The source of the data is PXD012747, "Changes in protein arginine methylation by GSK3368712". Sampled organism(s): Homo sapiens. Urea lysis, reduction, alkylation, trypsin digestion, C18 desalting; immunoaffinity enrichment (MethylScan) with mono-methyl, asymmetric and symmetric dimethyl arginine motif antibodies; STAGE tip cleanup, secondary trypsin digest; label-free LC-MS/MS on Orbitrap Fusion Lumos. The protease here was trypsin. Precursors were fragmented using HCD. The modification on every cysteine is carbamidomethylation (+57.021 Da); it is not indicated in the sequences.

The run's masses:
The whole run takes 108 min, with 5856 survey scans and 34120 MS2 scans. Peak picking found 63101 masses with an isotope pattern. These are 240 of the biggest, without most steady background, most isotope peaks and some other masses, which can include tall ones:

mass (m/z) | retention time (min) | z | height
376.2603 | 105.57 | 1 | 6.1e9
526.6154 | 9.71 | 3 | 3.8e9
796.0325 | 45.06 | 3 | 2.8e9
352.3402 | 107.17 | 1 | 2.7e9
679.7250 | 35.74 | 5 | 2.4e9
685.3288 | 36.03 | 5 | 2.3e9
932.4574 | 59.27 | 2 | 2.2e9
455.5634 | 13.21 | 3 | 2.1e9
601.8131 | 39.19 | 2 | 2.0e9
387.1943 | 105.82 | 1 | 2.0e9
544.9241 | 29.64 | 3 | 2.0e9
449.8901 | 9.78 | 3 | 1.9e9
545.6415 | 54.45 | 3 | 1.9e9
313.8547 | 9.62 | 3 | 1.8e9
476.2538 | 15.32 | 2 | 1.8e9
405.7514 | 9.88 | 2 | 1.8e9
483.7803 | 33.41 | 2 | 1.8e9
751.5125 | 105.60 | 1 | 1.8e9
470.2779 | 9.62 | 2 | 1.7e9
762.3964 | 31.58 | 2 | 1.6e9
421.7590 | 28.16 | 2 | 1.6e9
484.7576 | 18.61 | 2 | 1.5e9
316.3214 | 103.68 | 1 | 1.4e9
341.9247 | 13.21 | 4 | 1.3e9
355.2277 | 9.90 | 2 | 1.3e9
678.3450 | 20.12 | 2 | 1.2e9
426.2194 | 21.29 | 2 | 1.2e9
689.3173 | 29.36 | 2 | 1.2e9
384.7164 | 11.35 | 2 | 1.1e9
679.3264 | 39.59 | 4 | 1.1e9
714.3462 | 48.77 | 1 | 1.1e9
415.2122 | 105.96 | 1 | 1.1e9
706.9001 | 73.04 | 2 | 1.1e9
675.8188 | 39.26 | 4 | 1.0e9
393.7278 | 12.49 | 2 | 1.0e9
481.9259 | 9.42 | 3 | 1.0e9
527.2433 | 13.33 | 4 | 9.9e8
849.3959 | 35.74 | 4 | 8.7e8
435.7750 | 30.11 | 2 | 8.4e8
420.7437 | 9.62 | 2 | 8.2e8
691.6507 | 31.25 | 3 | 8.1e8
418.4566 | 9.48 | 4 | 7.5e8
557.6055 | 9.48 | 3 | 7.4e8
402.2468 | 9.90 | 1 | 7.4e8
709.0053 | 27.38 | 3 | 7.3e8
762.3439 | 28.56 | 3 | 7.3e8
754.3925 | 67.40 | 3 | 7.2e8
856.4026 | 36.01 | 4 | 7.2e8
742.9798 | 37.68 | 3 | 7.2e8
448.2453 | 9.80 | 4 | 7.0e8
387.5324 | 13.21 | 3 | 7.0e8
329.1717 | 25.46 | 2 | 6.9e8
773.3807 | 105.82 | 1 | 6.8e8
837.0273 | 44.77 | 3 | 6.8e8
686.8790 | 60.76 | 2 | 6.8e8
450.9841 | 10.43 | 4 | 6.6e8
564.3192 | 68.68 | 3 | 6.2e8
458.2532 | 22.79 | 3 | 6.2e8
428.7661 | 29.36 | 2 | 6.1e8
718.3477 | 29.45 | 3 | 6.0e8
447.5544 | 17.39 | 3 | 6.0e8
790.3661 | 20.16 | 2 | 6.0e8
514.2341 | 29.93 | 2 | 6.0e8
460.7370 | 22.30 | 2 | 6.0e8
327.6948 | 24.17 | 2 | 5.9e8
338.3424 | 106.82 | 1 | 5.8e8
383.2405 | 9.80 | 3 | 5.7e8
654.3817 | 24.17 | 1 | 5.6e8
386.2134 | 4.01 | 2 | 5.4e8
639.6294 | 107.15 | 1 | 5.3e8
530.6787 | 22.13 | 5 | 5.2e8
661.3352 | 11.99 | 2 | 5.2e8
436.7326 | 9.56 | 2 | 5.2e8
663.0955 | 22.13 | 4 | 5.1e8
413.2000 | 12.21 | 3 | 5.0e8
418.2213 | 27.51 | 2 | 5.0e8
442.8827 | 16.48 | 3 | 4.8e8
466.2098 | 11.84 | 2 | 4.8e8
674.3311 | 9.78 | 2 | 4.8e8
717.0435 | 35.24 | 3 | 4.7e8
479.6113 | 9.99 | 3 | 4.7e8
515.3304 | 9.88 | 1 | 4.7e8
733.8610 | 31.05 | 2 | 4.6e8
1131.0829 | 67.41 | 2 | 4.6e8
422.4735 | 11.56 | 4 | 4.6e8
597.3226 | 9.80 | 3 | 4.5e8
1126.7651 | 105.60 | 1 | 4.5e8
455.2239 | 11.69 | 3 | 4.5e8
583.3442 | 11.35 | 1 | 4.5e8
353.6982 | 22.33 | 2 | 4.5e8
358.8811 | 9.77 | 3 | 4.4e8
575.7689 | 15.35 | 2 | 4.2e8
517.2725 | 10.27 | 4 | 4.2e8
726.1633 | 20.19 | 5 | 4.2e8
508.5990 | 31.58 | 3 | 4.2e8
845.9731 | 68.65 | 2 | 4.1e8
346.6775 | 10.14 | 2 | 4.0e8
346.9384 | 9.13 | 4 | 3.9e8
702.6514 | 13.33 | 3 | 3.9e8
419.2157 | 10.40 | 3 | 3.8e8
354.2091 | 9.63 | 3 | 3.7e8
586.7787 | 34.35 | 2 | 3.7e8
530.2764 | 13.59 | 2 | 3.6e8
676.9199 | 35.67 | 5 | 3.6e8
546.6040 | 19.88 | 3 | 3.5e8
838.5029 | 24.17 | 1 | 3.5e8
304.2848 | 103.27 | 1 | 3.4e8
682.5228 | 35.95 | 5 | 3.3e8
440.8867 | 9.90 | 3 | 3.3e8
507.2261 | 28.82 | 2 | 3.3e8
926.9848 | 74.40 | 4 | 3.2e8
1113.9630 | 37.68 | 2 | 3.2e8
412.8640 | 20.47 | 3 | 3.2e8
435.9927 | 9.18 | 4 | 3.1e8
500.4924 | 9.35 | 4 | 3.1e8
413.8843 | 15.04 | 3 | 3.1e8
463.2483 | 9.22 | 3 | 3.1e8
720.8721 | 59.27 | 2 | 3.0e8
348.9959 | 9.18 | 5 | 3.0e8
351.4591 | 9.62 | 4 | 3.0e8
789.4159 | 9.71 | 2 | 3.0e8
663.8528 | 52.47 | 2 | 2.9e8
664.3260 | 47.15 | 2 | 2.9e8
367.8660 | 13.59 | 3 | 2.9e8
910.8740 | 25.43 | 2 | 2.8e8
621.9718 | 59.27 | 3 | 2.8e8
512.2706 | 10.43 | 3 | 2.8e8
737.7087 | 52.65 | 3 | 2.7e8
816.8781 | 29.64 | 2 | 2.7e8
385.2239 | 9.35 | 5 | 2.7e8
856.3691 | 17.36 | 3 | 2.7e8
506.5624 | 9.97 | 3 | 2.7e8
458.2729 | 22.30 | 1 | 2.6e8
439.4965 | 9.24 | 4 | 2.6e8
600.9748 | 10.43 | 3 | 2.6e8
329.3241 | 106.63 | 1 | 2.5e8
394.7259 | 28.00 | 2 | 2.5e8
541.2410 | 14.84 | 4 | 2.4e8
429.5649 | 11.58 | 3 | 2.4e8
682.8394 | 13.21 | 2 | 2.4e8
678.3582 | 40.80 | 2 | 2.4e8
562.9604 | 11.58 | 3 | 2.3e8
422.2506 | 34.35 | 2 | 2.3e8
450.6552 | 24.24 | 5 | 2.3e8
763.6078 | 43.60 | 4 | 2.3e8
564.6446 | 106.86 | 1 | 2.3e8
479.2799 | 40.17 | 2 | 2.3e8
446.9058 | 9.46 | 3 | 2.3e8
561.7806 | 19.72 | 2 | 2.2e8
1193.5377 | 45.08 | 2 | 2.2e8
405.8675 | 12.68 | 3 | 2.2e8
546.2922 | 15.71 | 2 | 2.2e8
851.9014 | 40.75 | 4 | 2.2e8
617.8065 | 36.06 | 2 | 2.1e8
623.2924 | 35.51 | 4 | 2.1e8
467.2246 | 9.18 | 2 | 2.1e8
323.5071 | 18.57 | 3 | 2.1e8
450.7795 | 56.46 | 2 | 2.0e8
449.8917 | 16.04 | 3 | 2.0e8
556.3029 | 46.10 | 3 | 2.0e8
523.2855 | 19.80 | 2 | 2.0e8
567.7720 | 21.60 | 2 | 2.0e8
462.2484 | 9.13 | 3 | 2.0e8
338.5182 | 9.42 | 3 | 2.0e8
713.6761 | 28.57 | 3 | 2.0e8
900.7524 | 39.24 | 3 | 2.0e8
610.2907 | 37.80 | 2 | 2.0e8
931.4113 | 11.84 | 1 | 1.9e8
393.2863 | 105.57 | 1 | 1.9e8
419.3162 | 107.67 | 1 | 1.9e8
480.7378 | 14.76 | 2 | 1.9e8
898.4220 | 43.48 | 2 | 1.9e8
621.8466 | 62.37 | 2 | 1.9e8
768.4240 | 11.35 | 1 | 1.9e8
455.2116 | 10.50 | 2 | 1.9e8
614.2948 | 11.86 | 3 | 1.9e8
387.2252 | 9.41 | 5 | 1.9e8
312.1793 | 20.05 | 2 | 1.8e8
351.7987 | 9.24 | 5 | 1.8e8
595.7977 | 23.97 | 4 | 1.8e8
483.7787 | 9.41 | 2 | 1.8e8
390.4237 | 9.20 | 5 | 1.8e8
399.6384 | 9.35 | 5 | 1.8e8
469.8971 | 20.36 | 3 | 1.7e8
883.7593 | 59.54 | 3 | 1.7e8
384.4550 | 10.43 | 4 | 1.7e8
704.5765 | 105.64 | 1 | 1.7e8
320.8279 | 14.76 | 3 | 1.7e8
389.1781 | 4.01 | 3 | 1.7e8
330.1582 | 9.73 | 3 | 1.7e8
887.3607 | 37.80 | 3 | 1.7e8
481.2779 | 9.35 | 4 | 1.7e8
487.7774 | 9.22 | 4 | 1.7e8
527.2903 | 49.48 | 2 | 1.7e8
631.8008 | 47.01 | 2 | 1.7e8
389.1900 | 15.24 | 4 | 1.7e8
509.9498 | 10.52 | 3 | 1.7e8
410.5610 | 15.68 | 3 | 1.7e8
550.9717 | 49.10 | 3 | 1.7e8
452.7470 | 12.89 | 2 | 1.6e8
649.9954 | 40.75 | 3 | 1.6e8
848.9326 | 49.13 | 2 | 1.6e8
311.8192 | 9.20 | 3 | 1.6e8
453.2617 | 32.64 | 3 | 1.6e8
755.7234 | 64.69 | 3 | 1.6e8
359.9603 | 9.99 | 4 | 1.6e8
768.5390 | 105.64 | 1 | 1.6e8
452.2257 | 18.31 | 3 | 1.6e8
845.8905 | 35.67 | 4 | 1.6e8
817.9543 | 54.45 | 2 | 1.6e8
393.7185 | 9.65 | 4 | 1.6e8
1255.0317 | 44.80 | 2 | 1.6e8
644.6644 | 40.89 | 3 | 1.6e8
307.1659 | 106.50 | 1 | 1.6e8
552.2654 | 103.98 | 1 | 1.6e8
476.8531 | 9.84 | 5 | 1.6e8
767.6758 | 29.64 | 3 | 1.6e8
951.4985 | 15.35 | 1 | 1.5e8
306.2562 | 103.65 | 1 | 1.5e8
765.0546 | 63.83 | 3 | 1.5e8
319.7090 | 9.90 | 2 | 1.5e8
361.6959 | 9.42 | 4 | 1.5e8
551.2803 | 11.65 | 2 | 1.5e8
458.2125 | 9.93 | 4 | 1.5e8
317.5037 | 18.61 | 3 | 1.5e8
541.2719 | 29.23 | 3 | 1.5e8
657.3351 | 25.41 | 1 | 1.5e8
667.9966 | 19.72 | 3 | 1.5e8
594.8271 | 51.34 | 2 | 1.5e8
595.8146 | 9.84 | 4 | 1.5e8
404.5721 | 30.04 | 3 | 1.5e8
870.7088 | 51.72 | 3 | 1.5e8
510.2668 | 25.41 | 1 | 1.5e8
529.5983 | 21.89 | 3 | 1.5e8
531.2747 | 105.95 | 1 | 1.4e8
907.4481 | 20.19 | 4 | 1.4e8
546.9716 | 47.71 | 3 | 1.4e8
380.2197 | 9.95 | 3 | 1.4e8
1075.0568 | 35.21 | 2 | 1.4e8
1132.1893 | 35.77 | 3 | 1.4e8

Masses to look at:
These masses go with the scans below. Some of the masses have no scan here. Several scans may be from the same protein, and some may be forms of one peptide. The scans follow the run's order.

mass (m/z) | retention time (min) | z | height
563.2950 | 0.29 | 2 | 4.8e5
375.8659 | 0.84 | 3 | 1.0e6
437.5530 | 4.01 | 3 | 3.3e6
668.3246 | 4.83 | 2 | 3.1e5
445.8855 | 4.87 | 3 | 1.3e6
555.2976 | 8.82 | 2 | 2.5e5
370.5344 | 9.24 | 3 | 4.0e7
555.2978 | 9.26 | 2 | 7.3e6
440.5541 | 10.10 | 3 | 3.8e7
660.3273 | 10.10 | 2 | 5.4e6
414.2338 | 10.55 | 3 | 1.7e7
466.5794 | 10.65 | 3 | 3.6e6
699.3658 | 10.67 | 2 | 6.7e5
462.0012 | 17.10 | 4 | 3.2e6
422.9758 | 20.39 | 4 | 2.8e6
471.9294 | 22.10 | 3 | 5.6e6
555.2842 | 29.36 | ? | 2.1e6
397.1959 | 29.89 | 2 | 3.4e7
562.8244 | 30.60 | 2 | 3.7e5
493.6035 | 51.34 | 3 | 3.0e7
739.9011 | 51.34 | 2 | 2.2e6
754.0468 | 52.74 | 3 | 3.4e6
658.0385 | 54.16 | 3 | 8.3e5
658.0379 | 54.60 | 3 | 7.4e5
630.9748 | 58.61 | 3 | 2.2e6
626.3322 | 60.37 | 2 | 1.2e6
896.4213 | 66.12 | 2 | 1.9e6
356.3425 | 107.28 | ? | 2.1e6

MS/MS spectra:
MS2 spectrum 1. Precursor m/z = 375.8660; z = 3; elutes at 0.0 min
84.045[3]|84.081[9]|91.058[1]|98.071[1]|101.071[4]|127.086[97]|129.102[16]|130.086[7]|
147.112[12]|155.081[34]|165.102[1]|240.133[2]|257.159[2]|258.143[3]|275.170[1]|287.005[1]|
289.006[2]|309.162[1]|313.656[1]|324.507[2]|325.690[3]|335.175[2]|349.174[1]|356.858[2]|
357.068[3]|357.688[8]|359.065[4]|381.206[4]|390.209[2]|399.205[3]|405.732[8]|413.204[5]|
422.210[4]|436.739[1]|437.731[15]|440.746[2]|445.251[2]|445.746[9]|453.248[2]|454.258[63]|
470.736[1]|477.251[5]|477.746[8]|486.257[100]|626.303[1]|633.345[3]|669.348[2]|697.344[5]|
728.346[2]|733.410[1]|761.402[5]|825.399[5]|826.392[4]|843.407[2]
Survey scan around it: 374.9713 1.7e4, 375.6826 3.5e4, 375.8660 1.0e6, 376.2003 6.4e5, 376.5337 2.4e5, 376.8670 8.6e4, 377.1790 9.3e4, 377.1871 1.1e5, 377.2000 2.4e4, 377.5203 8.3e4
Call: GPPPR(me)GGM(ox)AQK (0.98)
From: Ras GTPase-activating protein-binding protein 2 (G3BP2, Q9UN86)
Interpreted peaks: y9++ = 486.257, a2+ = 127.086, y9-CH4SO++ = 454.258, b2+ = 155.081, y1-H2O+ = 129.102, y8++ = 437.731, y1+ = 147.112, K-NH3 immonium = 84.081, y9-NH3++ = 477.746, y8-CH4SO++ = 405.732, y1-NH3+ = 130.086, Q immonium = 101.071, b7+ = 633.345, y2-NH3+ = 258.143, Q-NH3 immonium = 84.045, y10+++ = 356.858, y9+++ = 324.507, y2-H2O+ = 257.159, y2+ = 275.170, int PPR(me)GGM(ox) = 626.303

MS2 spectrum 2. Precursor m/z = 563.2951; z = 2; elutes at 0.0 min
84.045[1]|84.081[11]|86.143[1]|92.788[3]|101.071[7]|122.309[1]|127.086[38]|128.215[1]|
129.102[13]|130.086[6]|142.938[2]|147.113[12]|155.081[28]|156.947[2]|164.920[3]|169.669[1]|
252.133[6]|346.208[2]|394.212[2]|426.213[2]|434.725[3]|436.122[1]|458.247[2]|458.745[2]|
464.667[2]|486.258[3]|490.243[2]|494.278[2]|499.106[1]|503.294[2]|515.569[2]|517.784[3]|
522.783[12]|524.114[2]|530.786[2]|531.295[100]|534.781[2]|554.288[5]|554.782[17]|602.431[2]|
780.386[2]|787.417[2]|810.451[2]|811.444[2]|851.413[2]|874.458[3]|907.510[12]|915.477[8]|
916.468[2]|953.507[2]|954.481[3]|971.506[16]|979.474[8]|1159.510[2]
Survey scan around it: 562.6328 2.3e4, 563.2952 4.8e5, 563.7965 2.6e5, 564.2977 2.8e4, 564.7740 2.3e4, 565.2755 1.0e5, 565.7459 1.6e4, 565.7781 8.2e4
The same neutral mass as scan 1, in a different charge state and at about the same time. The peaks in common include that scan's b2+, y1+ and y9++.
Call: GPPPR(me)GGM(ox)AQK (0.99)
From: Ras GTPase-activating protein-binding protein 2 (G3BP2, Q9UN86)
Interpreted peaks: precursor-CH4SO++ = 531.295, a2+ = 127.086, b2+ = 155.081, precursor-NH3++ = 554.782, y9+ = 971.506, y1-H2O+ = 129.102, y1+ = 147.113, y9-CH4SO+ = 907.510, K-NH3 immonium = 84.081, b10+ = 979.474, b10-CH4SO+ = 915.477, Q immonium = 101.071, y1-NH3+ = 130.086, b3+ = 252.133, precursor-H2O++ = 554.288, y8+ = 874.458, y9++ = 486.258, y9-NH3+ = 954.481, b8+ = 780.386, b10++ = 490.243, b9-CH4SO+ = 787.417, b9+ = 851.413, b9++ = 426.213, y10++ = 534.781, y3+ = 346.208, Q-NH3 immonium = 84.045

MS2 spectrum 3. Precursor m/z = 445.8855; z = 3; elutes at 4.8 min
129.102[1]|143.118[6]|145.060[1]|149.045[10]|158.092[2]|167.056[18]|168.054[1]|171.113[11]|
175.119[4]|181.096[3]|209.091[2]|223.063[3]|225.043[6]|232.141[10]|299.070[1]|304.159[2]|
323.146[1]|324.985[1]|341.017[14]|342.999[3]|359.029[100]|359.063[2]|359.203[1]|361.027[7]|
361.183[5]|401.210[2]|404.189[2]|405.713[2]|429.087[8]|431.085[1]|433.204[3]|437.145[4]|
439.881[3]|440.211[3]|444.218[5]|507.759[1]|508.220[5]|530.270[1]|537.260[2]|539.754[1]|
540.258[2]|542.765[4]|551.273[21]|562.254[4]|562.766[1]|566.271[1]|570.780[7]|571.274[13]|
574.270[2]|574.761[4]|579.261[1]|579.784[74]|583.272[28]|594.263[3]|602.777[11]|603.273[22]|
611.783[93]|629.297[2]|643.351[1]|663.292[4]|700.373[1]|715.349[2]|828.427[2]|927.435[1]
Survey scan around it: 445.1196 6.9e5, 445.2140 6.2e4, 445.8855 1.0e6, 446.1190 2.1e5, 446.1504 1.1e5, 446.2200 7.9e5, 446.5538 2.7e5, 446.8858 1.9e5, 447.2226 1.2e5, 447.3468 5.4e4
Call: LGSGR(me)GTGQM(ox)EGR (0.99)
From: Ras GTPase-activating protein-binding protein 2 (G3BP2, Q9UN86)
Interpreted peaks: y12++ = 611.783, y12-CH4SO++ = 579.784, y11++ = 583.272, y12-NH3++ = 603.273, y11-CH4SO++ = 551.273, b2+ = 171.113, y12-H2O++ = 602.777, y2+ = 232.141, a2+ = 143.118, y3+ = 361.183, y4+ = 508.220, y4-CH4SO+ = 444.218, y1+ = 175.119, y11-NH3++ = 574.761, precursor-NH3+++ = 440.211, y3++ = 181.096, precursor-H2O+++ = 439.881, b9+ = 828.427, b9-H2O++ = 405.713, y6-CH4SO+ = 629.297, y1-NH3+ = 158.092, y11-H2O++ = 574.270, y10-CH4SO++ = 507.759, b8+ = 700.373, y10++ = 539.754, b7+ = 643.351

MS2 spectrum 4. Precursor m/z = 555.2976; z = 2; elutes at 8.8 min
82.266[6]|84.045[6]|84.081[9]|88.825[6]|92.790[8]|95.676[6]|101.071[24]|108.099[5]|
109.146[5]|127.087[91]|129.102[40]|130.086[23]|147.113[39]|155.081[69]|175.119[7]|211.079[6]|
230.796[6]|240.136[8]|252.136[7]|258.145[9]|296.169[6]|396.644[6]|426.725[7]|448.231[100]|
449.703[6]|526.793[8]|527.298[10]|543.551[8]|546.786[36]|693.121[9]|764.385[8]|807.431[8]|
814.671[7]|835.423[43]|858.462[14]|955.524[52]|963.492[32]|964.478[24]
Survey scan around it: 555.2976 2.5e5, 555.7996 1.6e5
Against scan 2, this peptide measures about 16.00 Da lighter. The peaks in common include scan 2's b2+, b3+ and y1+. Moved by the same mass: that scan's b8+ to 764.385, b9+ to 835.423, b10+ to 963.492, y8+ to 858.462, y9+ to 955.524.
Call: GPPPR(me)GGMAQK (0.99)
From: Ras GTPase-activating protein-binding protein 2 (G3BP2, Q9UN86)
Interpreted peaks: a2+ = 127.087, b2+ = 155.081, y9+ = 955.524, b9+ = 835.423, y1-H2O+ = 129.102, y1+ = 147.113, precursor-NH3++ = 546.786, b10+ = 963.492, Q immonium = 101.071, y1-NH3+ = 130.086, y8+ = 858.462, y10++ M+1 = 527.298, K-NH3 immonium = 84.081, y2-NH3+ = 258.145, a9+ = 807.431, y10++ = 526.793, b8+ = 764.385, b3+ = 252.136, Q-NH3 immonium = 84.045

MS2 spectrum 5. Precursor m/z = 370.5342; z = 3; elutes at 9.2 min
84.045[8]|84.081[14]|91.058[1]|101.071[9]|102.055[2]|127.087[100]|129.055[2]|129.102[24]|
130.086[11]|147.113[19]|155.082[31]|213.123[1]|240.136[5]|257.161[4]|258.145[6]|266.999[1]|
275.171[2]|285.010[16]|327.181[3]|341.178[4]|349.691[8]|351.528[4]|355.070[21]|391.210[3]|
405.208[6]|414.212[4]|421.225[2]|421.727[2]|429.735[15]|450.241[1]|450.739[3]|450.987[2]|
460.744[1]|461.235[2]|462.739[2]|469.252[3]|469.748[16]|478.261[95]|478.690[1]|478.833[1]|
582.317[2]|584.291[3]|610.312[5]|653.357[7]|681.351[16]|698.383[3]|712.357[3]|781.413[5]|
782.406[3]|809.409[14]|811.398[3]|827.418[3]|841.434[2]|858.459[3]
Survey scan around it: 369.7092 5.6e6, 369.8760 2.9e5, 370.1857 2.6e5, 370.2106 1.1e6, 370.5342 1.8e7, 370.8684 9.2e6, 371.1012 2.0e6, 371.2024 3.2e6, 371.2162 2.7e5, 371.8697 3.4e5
The same neutral mass as scan 4, in a different charge state and at about the same time. Shared peaks include scan 4's b2+, y1+ and y8+.
Call: GPPPR(me)GGMAQK (0.90)
From: Ras GTPase-activating protein-binding protein 2 (G3BP2, Q9UN86)
Interpreted peaks: a2+ = 127.087, y9++ = 478.261, b2+ = 155.082, y1-H2O+ = 129.102, y1+ = 147.113, y9-NH3++ = 469.748, y8++ = 429.735, K-NH3 immonium = 84.081, y1-NH3+ = 130.086, Q immonium = 101.071, Q-NH3 immonium = 84.045, y2-NH3+ = 258.145, int PPR(me)GGM = 610.312, y2-H2O+ = 257.161, y10+++ = 351.528, y8+ = 858.459, y2+ = 275.171, y8-NH3++ = 421.225, y8-NH3+ = 841.434

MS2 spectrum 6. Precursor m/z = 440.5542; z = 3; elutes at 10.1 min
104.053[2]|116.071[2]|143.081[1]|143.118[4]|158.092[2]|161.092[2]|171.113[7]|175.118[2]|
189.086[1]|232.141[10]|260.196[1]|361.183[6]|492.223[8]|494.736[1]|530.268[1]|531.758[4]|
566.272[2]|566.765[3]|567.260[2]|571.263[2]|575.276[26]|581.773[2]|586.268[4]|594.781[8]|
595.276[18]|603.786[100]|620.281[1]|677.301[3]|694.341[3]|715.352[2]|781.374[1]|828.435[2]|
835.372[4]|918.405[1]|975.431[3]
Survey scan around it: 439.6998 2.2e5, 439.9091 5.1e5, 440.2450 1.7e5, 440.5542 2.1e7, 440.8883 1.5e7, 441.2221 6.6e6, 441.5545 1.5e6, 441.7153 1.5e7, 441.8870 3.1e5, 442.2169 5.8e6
Relative to scan 3, this peptide measures about 15.99 Da lighter. Shared peaks include that scan's b2+, b9+, y1+, y2+ and y3+. Shifted by that mass, divided by the ion's charge: that scan's y4+ to 492.223, y10++ to 531.758, y11++ to 575.276, y12++ to 603.786.
Call: LGSGR(me)GTGQMEGR (0.99)
From: Ras GTPase-activating protein-binding protein 2 (G3BP2, Q9UN86)
Interpreted peaks: y12++ = 603.786, y11++ = 575.276, y12-NH3++ = 595.276, y2+ = 232.141, y12-H2O++ = 594.781, y4+ = 492.223, b2+ = 171.113, y3+ = 361.183, y8+ = 835.372, y10++ = 531.758, a2+ = 143.118, y11-NH3++ = 566.765, y6+ = 677.301, M immonium = 104.053, y1+ = 175.118, y1-NH3+ = 158.092, b9+ = 828.435, y11-H2O++ = 566.272, y9-NH3++ = 494.736, y5+ = 620.281

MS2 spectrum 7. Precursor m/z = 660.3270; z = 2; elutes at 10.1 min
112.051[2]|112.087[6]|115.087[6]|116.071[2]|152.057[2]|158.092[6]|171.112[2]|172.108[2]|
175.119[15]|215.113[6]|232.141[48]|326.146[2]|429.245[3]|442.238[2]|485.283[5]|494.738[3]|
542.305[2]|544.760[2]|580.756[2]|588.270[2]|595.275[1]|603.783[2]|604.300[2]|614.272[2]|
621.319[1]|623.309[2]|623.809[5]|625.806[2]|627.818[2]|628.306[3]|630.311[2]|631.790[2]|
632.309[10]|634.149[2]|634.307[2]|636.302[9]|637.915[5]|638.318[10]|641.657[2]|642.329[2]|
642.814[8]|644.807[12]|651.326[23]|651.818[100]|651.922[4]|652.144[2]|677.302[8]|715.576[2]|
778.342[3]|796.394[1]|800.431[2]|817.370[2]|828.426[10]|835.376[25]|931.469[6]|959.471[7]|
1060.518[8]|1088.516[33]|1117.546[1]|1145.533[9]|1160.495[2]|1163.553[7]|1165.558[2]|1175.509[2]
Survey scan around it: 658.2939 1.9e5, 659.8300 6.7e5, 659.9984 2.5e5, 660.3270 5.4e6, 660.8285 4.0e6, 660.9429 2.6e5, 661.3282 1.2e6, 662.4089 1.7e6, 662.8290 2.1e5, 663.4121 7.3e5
The same neutral mass as scan 6, at another charge and at about the same time. The peaks in common include that scan's b2+, b9+, y1+, y2+, y6+, y8+ and y12++.
Call: LGSGR(me)GTGQMEGR (0.99)
From: Ras GTPase-activating protein-binding protein 2 (G3BP2, Q9UN86)
Interpreted peaks: precursor-NH3++ = 651.818, y2+ = 232.141, b11+ = 1088.516, y8+ = 835.376, precursor-H2O++ = 651.326, y1+ = 175.119, b9+ = 828.426, b12+ = 1145.533, y6+ = 677.302, a11+ = 1060.518, b10+ = 959.471, y2-NH3+ = 215.113, R-NH3 immonium = 112.087, y1-NH3+ = 158.092, b5+ = 485.283, y7+ = 778.342, y9-NH3++ = 494.738, a9+ = 800.431, y12++ = 603.783, b2+ = 171.112, b6+ = 542.305, b11++ = 544.760, y8-H2O+ = 817.370, y12-NH3++ = 595.275, a12+ = 1117.546

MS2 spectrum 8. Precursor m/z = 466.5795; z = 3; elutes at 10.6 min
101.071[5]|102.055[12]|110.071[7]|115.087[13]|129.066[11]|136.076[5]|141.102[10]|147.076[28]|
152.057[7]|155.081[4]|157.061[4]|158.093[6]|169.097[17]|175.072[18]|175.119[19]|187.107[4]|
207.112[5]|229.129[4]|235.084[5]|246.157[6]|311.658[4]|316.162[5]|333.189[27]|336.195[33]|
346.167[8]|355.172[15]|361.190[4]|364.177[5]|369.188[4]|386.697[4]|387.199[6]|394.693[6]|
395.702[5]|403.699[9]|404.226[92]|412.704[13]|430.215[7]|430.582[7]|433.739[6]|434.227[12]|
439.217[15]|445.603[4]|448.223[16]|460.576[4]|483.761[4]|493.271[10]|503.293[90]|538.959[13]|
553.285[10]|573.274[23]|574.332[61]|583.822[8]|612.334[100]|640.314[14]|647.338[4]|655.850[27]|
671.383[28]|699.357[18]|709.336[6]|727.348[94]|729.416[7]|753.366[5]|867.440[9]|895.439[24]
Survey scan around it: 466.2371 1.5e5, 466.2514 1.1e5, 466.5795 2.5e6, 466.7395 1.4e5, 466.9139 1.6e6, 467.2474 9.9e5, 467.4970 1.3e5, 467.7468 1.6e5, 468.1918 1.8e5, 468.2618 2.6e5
Call: SSGGR(me)GGPGPAVASAR (0.99)
From: Zinc finger translocation-associated protein (ZFTA, C9JLR9)
Interpreted peaks: y14++ = 612.334, b9+ = 727.348, y4+ = 404.226, y5+ = 503.293, y6+ = 574.332, y7++ = 336.195, y7+ = 671.383, a2+ = 147.076, y3+ = 333.189, y15++ = 655.850, b11+ = 895.439, b7+ = 573.274, y1+ = 175.119, b2+ = 175.072, a9+ = 699.357, int PA = 169.097, b11++ = 448.223, b9-H2O++ = 355.172, b11-H2O++ = 439.217, b10++ = 412.704, int PA-CO = 141.102, b10-H2O++ = 403.699, a11+ = 867.440, y13++ = 583.822, y2+ = 246.157, b9-H2O+ = 709.336, y1-NH3+ = 158.093, y4-NH3+ = 387.199, b9++ = 364.177, y3-NH3+ = 316.162, int GP = 155.081, y15-NH3++ = 647.338, precursor-H2O+++ = 460.576, y2-NH3+ = 229.129, b2-H2O+ = 157.061

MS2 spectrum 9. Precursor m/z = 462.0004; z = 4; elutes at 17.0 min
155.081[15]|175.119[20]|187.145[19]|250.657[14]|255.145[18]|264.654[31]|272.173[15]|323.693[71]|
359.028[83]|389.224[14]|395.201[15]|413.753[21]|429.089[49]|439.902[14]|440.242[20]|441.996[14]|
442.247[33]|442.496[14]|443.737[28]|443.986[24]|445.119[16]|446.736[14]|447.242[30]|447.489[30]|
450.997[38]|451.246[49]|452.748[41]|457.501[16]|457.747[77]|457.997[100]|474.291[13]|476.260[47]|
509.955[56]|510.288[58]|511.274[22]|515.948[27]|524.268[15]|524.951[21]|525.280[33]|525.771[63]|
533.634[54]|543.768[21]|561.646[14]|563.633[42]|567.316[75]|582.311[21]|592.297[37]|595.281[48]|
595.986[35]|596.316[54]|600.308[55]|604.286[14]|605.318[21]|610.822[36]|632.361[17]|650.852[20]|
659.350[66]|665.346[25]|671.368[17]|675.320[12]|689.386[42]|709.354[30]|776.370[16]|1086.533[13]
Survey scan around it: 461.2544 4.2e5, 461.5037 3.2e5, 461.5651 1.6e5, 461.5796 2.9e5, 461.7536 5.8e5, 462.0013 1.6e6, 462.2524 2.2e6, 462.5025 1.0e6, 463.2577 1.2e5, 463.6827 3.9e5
Call: RTNRPGISTTDR(me)GFPR (0.99)
From: Polyadenylate-binding protein 2 (PABPN1, Q86U42) (or a close relative)
Interpreted peaks: precursor-NH3++++ M+1 = 457.997, precursor-NH3++++ = 457.747, y5++ = 323.693, y12++ = 659.350, y9++ = 525.771, b4-H2O+ = 510.288, b11++ = 600.308, y4+ = 476.260, y15+++ = 563.633, y11++ = 610.822, b14+++ = 525.280, b4++ = 264.654, b6-NH3+ = 665.346, b4-NH3+ = 511.274, y10++ = 582.311, y1+ = 175.119, y2-NH3+ = 255.145, precursor-H2O++++ = 457.501, y2+ = 272.173, b7-H2O++ = 389.224, y12+++ = 439.902

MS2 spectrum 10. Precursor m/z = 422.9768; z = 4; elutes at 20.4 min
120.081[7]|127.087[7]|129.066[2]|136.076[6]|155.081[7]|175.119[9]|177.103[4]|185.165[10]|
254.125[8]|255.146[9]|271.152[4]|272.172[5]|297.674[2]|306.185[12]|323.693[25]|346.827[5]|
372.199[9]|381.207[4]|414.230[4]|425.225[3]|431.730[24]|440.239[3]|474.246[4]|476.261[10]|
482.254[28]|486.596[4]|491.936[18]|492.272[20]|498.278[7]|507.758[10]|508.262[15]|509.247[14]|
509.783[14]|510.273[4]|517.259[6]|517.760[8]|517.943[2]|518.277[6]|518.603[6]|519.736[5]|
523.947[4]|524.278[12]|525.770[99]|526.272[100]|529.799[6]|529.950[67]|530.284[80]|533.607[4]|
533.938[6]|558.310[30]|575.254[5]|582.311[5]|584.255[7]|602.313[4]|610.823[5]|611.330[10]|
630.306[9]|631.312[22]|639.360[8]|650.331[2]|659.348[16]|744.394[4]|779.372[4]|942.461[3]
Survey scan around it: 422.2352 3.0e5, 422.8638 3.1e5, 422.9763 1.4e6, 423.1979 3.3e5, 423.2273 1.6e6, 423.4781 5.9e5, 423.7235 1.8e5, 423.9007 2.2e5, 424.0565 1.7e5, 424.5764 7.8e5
Relative to scan 9, the neutral mass is about 156.09 Da lighter. Shared peaks include scan 9's y1+, y2+, y4+, y5++, y9++, y10++, y11++ and y12++.
Call: TNRPGISTTDR(me)GFPR (0.99)
From: Polyadenylate-binding protein 2 (PABPN1, Q86U42) (or a close relative)
Interpreted peaks: b5+ = 526.272, y9++ = 525.770, y14+++ M+1 = 530.284, y14+++ = 529.950, y8++ = 482.254, y5++ = 323.693, y7++ = 431.730, y13+++ M+1 = 492.272, y13+++ = 491.936, y12++ = 659.348, b5-H2O+ = 508.262, b5-NH3+ = 509.247, y4+ = 476.261, y1+ = 175.119, y2-NH3+ = 255.146, b3+ = 372.199, b6+ = 639.360, a5+ = 498.278, int PG = 155.081, F immonium = 120.081, int PG-CO = 127.087, y9-NH3++ = 517.259, y2+ = 272.172, y10++ = 582.311, y11++ = 610.823, int NR = 271.152, y11-NH3++ = 602.313, y6++ = 381.207, int NRPG = 425.225

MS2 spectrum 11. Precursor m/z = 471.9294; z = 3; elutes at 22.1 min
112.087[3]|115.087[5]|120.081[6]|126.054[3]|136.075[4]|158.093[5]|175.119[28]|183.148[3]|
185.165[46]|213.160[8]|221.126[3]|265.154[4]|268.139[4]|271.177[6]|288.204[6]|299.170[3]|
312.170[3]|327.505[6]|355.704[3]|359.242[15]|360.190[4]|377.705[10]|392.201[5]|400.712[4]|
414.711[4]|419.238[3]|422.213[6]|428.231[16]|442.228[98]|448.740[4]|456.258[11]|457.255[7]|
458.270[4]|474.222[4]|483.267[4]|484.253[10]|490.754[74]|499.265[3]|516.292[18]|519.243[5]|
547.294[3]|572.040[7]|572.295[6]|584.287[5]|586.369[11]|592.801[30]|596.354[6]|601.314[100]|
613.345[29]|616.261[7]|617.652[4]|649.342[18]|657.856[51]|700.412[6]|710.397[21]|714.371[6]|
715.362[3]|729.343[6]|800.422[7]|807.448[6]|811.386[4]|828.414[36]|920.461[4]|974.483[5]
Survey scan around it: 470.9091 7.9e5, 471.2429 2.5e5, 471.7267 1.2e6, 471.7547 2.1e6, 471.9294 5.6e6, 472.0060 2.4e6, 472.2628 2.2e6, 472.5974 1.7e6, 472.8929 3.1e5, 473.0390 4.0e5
Call: VIGR(me)GGCNINAIR (0.99)
From: Ankyrin repeat domain-containing protein 17 (ANKRD17, O75179)
Interpreted peaks: y11++ = 601.314, y12++ = 657.856, a2+ = 185.165, b8+ = 828.414, y11-NH3++ = 592.801, y1+ = 175.119, y12-NH3++ = 649.342, y3+ = 359.242, y5+ = 586.369, y4-NH3+ = 456.258, b2+ = 213.160, a8+ = 800.422, y6+ = 700.412, y2+ = 288.204, b7+ = 714.371, y2-NH3+ = 271.177, y7-NH3++ = 422.213, y1-NH3+ = 158.093, y9+ = 974.483, b8++ = 414.711, b8-NH3+ = 811.386, R-NH3 immonium = 112.087, int INA = 299.170

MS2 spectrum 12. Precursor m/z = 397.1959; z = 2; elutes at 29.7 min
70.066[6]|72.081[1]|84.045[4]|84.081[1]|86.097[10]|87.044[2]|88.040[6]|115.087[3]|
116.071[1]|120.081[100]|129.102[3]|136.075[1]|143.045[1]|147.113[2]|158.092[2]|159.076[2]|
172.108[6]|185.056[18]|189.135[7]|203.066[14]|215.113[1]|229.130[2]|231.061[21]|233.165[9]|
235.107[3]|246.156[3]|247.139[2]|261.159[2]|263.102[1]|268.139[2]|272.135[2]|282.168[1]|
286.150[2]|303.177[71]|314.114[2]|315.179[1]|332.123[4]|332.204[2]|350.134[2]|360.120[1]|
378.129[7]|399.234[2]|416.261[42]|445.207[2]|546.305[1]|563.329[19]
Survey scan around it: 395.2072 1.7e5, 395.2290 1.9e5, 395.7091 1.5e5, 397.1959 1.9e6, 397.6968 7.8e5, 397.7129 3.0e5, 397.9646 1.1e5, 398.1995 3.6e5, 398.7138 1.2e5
Call: DDFLGGR(me) (0.99)
From: Eukaryotic translation initiation factor 4H (EIF4H, Q15056)
Interpreted peaks: F immonium = 120.081, y3+ = 303.177, y4+ = 416.261, b2+ = 231.061, y5+ = 563.329, a2+ = 203.066, L/I immonium = 86.097, int FL-CO = 233.165, y1+ = 189.135, b3+ = 378.129, a1+ = 88.040, y1-NH3+ = 172.108, y2+ = 246.156, int DF-CO = 235.107, y3-NH3+ = 286.150, int FL = 261.159, y4-NH3+ = 399.234, a3+ = 350.134, y2-NH3+ = 229.130, y5++ = 282.168, b3-H2O+ = 360.120, int DF = 263.102, y5-NH3+ = 546.305

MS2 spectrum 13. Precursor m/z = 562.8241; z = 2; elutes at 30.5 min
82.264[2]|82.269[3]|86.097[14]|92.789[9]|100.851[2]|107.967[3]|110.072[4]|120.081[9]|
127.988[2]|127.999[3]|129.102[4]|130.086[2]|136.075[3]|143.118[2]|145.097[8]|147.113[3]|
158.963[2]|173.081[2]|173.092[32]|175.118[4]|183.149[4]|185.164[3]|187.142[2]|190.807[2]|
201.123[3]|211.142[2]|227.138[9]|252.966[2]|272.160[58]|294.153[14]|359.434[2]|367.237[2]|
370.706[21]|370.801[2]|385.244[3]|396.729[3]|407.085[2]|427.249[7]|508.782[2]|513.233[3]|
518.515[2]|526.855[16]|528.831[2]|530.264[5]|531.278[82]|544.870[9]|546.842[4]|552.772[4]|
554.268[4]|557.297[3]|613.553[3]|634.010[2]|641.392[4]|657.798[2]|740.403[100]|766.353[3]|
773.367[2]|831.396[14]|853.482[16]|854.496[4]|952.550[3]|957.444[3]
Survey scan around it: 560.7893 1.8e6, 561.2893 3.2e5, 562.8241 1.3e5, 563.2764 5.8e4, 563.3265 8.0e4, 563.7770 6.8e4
Call: TAVIPINGSPR (0.99)
From: Retinoblastoma-associated protein (RB1, P06400)
Interpreted peaks: y7+ = 740.403, b3+ = 272.160, b2+ = 173.092, y7++ = 370.706, b9+ = 853.482, L/I immonium = 86.097, a2+ = 145.097, y8++ = 427.249, y5+ = 530.264, y1+ = 175.118, int IP-CO = 183.149, b4+ = 385.244, y9+ = 952.550, b4-H2O+ = 367.237, int IP = 211.142

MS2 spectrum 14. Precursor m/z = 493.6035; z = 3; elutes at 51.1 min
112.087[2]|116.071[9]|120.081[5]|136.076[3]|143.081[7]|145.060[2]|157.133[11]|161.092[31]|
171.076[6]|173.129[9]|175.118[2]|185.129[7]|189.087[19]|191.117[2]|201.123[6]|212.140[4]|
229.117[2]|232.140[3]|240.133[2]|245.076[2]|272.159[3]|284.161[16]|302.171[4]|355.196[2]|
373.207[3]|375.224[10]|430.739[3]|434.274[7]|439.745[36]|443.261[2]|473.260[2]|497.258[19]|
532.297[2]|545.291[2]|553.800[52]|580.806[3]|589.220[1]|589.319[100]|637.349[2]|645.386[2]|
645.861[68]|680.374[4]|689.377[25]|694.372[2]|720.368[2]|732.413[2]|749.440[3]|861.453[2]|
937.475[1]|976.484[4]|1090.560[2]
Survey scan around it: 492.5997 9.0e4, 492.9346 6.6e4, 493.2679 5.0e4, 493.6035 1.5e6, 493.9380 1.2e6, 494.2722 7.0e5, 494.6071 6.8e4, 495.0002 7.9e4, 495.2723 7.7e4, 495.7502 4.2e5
Call: TSLALDESLFR(me)GR (0.99)
From: Polyadenylate-binding protein 2 (PABPN1, Q86U42) (or a close relative)
Interpreted peaks: y10++ = 589.319, y11++ = 645.861, y9++ = 553.800, y7++ = 439.745, a2+ = 161.092, y12++ = 689.377, b2+ = 189.087, y8++ = 497.258, b3-H2O+ = 284.161, int LA-CO = 157.133, y6++ = 375.224, int SL-CO = 173.129, int LA = 185.129, int SL = 201.123, b2-H2O+ = 171.076, F immonium = 120.081, y12-H2O++ = 680.374, b3+ = 302.171, y8-NH3+ = 976.484, y2+ = 232.140, y7-H2O++ = 430.739, y10-NH3++ = 580.806, b4+ = 373.207, int SLA = 272.159, y6+ = 749.440, y4-NH3+ = 532.297, y1+ = 175.118, y7-NH3+ = 861.453, y11-NH3++ = 637.349, R-NH3 immonium = 112.087, y6-NH3+ = 732.413, y5-NH3+ = 645.386, int LD = 229.117, y9-NH3++ = 545.291, b4-H2O+ = 355.196, int DE = 245.076

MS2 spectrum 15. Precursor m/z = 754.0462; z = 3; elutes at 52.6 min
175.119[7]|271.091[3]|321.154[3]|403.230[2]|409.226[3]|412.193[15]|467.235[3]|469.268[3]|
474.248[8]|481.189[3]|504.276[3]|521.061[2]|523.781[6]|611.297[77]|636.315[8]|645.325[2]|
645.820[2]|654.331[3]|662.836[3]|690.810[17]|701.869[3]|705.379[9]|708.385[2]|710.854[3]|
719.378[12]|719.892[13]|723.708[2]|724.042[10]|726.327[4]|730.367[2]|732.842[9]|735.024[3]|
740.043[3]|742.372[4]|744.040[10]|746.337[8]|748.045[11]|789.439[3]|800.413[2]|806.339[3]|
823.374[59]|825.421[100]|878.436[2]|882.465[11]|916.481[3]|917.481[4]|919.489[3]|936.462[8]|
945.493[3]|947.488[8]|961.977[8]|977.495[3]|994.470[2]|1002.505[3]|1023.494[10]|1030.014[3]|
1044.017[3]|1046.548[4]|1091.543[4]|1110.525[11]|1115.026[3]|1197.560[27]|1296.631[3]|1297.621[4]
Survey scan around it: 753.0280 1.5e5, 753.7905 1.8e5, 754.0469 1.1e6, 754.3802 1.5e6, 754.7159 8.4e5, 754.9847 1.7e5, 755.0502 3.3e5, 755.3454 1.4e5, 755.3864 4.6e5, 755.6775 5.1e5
Call: SR(me2)GRGFQFVSSSLPDICYR (0.40); SRGR(me2)GFQFVSSSLPDICYR (0.40)
These differ only in where the modification sits.
From: a variant or close relative of CCHC-type zinc finger nucleic acid binding protein (CNBP, P62633)
Interpreted peaks (first sequence): b15++ = 825.421, y4+ = 611.297, y6+ = 823.374, y10+ = 1197.560, y6++ = 412.193, b13++ = 719.378, precursor-H2O+++ = 748.045, y9+ = 1110.525, y8+ = 1023.494, b8-NH3+ = 947.488, b8-NH3++ = 474.248, b17++ = 961.977, y7+ = 936.462, y1+ = 175.119, b9-NH3++ = 523.781, y5+ = 726.327, b9-NH3+ = 1046.548, b12-NH3++ = 654.331, y11+ = 1296.631, y3-NH3+ = 481.189, b12++ = 662.836, y2-NH3+ = 321.154, b7++ = 409.226, y6-NH3+ = 806.339, b7-NH3+ = 800.413

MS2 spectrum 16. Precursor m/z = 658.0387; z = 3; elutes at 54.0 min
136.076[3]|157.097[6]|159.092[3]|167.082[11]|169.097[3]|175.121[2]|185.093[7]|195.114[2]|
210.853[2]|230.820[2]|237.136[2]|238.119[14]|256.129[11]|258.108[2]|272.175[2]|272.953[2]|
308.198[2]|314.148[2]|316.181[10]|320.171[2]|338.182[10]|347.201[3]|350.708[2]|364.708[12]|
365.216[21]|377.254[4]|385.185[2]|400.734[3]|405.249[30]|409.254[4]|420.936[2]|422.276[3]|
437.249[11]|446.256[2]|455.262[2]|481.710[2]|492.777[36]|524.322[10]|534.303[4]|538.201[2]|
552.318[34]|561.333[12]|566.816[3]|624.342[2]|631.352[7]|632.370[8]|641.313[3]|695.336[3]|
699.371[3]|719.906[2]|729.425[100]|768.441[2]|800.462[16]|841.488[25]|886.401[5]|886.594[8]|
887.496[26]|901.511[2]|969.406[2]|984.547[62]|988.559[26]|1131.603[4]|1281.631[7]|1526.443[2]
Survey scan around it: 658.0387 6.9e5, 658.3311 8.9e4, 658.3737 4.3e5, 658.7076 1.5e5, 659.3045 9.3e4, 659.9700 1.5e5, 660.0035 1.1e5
Call: LSHVPPPLFPSAPATLASR(me) (0.99)
From: Heterogeneous nuclear ribonucleoprotein D-like (HNRNPDL, O14979)
Interpreted peaks: y7+ = 729.425, y10+ = 984.547, y10++ = 492.777, int PPPLF = 552.318, int PPPL = 405.249, b9+ = 988.559, y9+ = 887.496, b8+ = 841.488, y7++ = 365.216, y8+ = 800.462, int PSA-H2O = 238.119, b7++ = 364.708, y5+ = 561.333, int PS-H2O = 167.082, b4+ = 437.249, int PSA = 256.129, b6++ = 316.181, b3+ = 338.182, y6+ = 632.370, b6+ = 631.352, int PS = 185.093, int PS-CO = 157.097, b5+ = 534.303, a4+ = 409.254, y8++ = 400.734, y3+ = 347.201, int AP = 169.097, int HV = 237.136, int PPLF = 455.262, y14++ = 719.906, int PPL = 308.198, b3-H2O+ = 320.171, int PP = 195.114

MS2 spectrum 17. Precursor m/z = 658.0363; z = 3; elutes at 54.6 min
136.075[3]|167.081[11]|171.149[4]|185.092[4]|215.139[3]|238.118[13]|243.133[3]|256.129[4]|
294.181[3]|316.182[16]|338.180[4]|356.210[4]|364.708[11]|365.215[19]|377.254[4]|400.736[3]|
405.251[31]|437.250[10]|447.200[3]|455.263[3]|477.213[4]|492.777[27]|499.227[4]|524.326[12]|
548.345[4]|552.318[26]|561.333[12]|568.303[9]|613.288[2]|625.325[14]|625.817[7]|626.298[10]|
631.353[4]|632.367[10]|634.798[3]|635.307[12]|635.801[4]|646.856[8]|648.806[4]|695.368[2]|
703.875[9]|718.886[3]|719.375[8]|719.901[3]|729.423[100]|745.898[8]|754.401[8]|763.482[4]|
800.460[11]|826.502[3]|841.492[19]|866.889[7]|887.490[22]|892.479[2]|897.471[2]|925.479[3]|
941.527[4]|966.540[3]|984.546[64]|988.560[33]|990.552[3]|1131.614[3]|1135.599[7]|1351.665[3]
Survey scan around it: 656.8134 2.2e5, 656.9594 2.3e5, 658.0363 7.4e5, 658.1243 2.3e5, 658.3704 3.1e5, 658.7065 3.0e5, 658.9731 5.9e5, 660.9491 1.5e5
The same precursor as scan 16. The peaks in common include scan 16's y7+, y7++, y8+, y8++, y9+, y10+, y10++ and y14++.
Call: LSHVPPPLFPSAPATLASR(me) (0.99)
From: Heterogeneous nuclear ribonucleoprotein D-like (HNRNPDL, O14979)
Interpreted peaks: y7+ = 729.423, y10+ = 984.546, b9+ = 988.560, int PPPL = 405.251, y10++ = 492.777, int PPPLF = 552.318, y9+ = 887.490, y7++ = 365.215, b8+ = 841.492, b6++ = 316.182, int PSA-H2O = 238.118, y5+ = 561.333, y8+ = 800.460, b7++ = 364.708, int PS-H2O = 167.081, y6+ = 632.367, b4+ = 437.250, int PSA = 256.129, b3+ = 338.180, b6+ = 631.353, int PS = 185.092, y7-H2O++ = 356.210, int TL = 215.139, int PPLF = 455.263, y8++ = 400.736, int VPP = 294.181, y10-H2O+ = 966.540, y14++ = 719.901, y11+ = 1131.614, b18++ = 892.479

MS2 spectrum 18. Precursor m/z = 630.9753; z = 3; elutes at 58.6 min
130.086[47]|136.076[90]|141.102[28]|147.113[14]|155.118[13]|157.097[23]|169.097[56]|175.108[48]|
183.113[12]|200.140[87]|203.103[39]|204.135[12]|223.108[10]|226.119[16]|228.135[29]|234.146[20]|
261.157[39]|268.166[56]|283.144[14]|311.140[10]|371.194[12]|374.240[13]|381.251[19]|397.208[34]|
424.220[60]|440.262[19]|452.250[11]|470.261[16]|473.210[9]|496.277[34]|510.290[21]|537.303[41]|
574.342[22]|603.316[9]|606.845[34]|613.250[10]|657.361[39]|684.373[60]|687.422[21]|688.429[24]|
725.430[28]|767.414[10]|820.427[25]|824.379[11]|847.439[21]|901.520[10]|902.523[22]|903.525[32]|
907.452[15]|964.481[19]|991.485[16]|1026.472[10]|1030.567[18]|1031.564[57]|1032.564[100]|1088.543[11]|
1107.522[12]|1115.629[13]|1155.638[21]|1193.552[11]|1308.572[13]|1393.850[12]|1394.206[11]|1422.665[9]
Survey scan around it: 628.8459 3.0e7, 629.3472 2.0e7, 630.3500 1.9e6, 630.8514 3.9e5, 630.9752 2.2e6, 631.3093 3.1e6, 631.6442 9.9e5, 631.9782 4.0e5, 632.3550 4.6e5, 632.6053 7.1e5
Call: TTPAVLDSDGSYFLYNK (0.99)
Interpreted peaks: Y immonium = 136.076, y3+ = 424.220, y5+ = 684.373, int PAV = 268.166, a2+ = 175.108, y1-NH3+ = 130.086, y4+ = 537.303, b2+ = 203.103, y2+ = 261.157, int PAVLD = 496.277, y6+ = 847.439, int PAVL = 381.251, b5+ = 470.261, y8+ = 991.485, y1+ = 147.113, y11+ = 1308.572, b4+ = 371.194, y10+ = 1193.552, b5-H2O+ = 452.250, b11-H2O+ = 1026.472

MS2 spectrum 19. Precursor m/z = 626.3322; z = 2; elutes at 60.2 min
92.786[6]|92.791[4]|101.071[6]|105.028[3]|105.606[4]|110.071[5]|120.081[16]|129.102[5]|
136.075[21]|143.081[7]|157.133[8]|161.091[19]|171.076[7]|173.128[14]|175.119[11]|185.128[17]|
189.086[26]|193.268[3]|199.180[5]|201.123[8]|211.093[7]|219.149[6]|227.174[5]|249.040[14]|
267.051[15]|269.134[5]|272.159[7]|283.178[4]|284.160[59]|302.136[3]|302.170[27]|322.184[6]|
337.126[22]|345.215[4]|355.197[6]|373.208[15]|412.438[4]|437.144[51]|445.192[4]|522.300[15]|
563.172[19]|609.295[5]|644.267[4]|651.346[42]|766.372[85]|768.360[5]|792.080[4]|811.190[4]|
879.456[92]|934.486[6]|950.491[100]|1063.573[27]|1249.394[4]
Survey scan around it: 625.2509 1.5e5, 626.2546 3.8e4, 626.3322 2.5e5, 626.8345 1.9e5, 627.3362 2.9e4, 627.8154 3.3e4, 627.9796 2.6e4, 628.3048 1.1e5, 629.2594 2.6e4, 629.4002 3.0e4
Compared with scan 14, the neutral mass is about 227.14 Da lighter. The peaks in common include that scan's b2+, b3+, b4+ and y1+. Shifted by that mass: scan 14's y6+ to 522.300 (y4+ here).
Call: TSLALDESLFR (0.99)
From: Polyadenylate-binding protein 2 (PABPN1, Q86U42) (or a close relative)
Interpreted peaks: y8+ = 950.491, y7+ = 879.456, y6+ = 766.372, b3-H2O+ = 284.160, y5+ = 651.346, y9+ = 1063.573, b3+ = 302.170, b2+ = 189.086, a2+ = 161.091, int LA = 185.128, F immonium = 120.081, y4+ = 522.300, b4+ = 373.208, int SL-CO = 173.128, y1+ = 175.119, int LA-CO = 157.133, int SL = 201.123, b2-H2O+ = 171.076, int SLA = 272.159, b4-H2O+ = 355.197, y2+ = 322.184, int LDES = 445.192, a4+ = 345.215

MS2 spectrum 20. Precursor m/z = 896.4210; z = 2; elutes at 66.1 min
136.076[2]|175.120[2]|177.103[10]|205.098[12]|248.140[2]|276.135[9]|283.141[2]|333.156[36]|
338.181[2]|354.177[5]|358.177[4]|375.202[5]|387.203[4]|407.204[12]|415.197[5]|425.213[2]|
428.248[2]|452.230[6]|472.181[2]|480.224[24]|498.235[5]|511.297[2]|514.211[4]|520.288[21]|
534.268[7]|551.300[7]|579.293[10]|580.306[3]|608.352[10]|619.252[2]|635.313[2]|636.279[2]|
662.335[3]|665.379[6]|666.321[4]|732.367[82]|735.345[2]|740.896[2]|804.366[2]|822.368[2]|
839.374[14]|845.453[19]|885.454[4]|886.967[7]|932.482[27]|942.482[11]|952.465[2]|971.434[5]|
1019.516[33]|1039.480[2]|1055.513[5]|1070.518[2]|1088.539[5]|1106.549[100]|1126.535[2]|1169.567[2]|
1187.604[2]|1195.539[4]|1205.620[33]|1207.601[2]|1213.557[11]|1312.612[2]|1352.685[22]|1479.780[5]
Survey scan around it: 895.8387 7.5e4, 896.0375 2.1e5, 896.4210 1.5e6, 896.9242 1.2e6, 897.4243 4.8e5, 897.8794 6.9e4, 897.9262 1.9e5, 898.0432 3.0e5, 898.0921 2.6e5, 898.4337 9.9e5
Call: GFQFVSSSLP(ox)DICYR (0.30)
From: CCHC-type zinc finger nucleic acid binding protein (CNBP, P62633), if the peptide is right
Interpreted peaks: b3+ = 333.156, b4+ = 480.224, y6+ = 839.374, b2+ = 205.098, y10+ = 1213.557, b5+ = 579.293, a2+ = 177.103, a5+ = 551.300, a4+ = 452.230, int QFV = 375.202, y10-H2O+ = 1195.539, b6+ = 666.321, y9+ = 1126.535, Y immonium = 136.076, y8+ = 1039.480, y1+ = 175.120, y7+ = 952.465, y2+ = 338.181, y11+ = 1312.612, b7-H2O+ = 735.345, b8-H2O+ = 822.368

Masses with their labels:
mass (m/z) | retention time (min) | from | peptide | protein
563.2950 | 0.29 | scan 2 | GPPPR(me)GGM(ox)AQK | G3BP2
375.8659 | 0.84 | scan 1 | GPPPR(me)GGM(ox)AQK | G3BP2
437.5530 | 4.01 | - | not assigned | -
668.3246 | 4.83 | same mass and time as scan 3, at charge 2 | LGSGR(me)GTGQM(ox)EGR | G3BP2
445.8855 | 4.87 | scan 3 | LGSGR(me)GTGQM(ox)EGR | G3BP2
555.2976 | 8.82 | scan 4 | GPPPR(me)GGMAQK | G3BP2
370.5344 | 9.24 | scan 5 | GPPPR(me)GGMAQK | G3BP2
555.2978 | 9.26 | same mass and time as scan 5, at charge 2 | GPPPR(me)GGMAQK | G3BP2
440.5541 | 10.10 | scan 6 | LGSGR(me)GTGQMEGR | G3BP2
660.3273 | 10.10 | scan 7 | LGSGR(me)GTGQMEGR | G3BP2
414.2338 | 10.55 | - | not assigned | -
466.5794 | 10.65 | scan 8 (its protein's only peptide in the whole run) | SSGGR(me)GGPGPAVASAR | ZFTA (rests on one peptide)
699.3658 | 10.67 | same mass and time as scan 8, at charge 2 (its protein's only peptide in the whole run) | SSGGR(me)GGPGPAVASAR | ZFTA (rests on one peptide)
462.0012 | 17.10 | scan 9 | RTNRPGISTTDR(me)GFPR | PABPN1 (or a close relative)
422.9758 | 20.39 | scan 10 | TNRPGISTTDR(me)GFPR | PABPN1 (or a close relative)
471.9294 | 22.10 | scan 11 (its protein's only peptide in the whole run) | VIGR(me)GGCNINAIR | ANKRD17 (rests on one peptide)
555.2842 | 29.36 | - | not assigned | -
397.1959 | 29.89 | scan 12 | DDFLGGR(me) | EIF4H
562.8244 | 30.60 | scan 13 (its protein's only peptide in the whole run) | TAVIPINGSPR | RB1 (rests on one peptide)
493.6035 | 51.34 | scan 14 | TSLALDESLFR(me)GR | PABPN1 (or a close relative)
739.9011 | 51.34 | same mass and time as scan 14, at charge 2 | TSLALDESLFR(me)GR | PABPN1 (or a close relative)
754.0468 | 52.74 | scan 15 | SR(me2)GRGFQFVSSSLPDICYR (site uncertain) | a variant or close relative of CNBP
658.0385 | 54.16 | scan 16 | LSHVPPPLFPSAPATLASR(me) | HNRNPDL
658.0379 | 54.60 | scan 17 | LSHVPPPLFPSAPATLASR(me) | HNRNPDL
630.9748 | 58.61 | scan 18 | TTPAVLDSDGSYFLYNK | -
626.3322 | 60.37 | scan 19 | TSLALDESLFR | PABPN1 (or a close relative)
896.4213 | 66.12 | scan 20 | GFQFVSSSLP(ox)DICYR (only a guess) | CNBP, if the peptide is right
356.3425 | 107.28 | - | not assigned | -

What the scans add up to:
- Scans 1, 2, 3, 4, 5, 6 and 7: 2 peptides of Ras GTPase-activating protein-binding protein 2 (G3BP2, Q9UN86). These scans cover residues 453-476 of its 482 residues.
- Scans 9, 10, 14 and 19: 4 peptides of Polyadenylate-binding protein 2 (PABPN1, Q86U42). These scans cover residues 228-240 and 248-263 of its 306 residues. Each could also come from a close relative.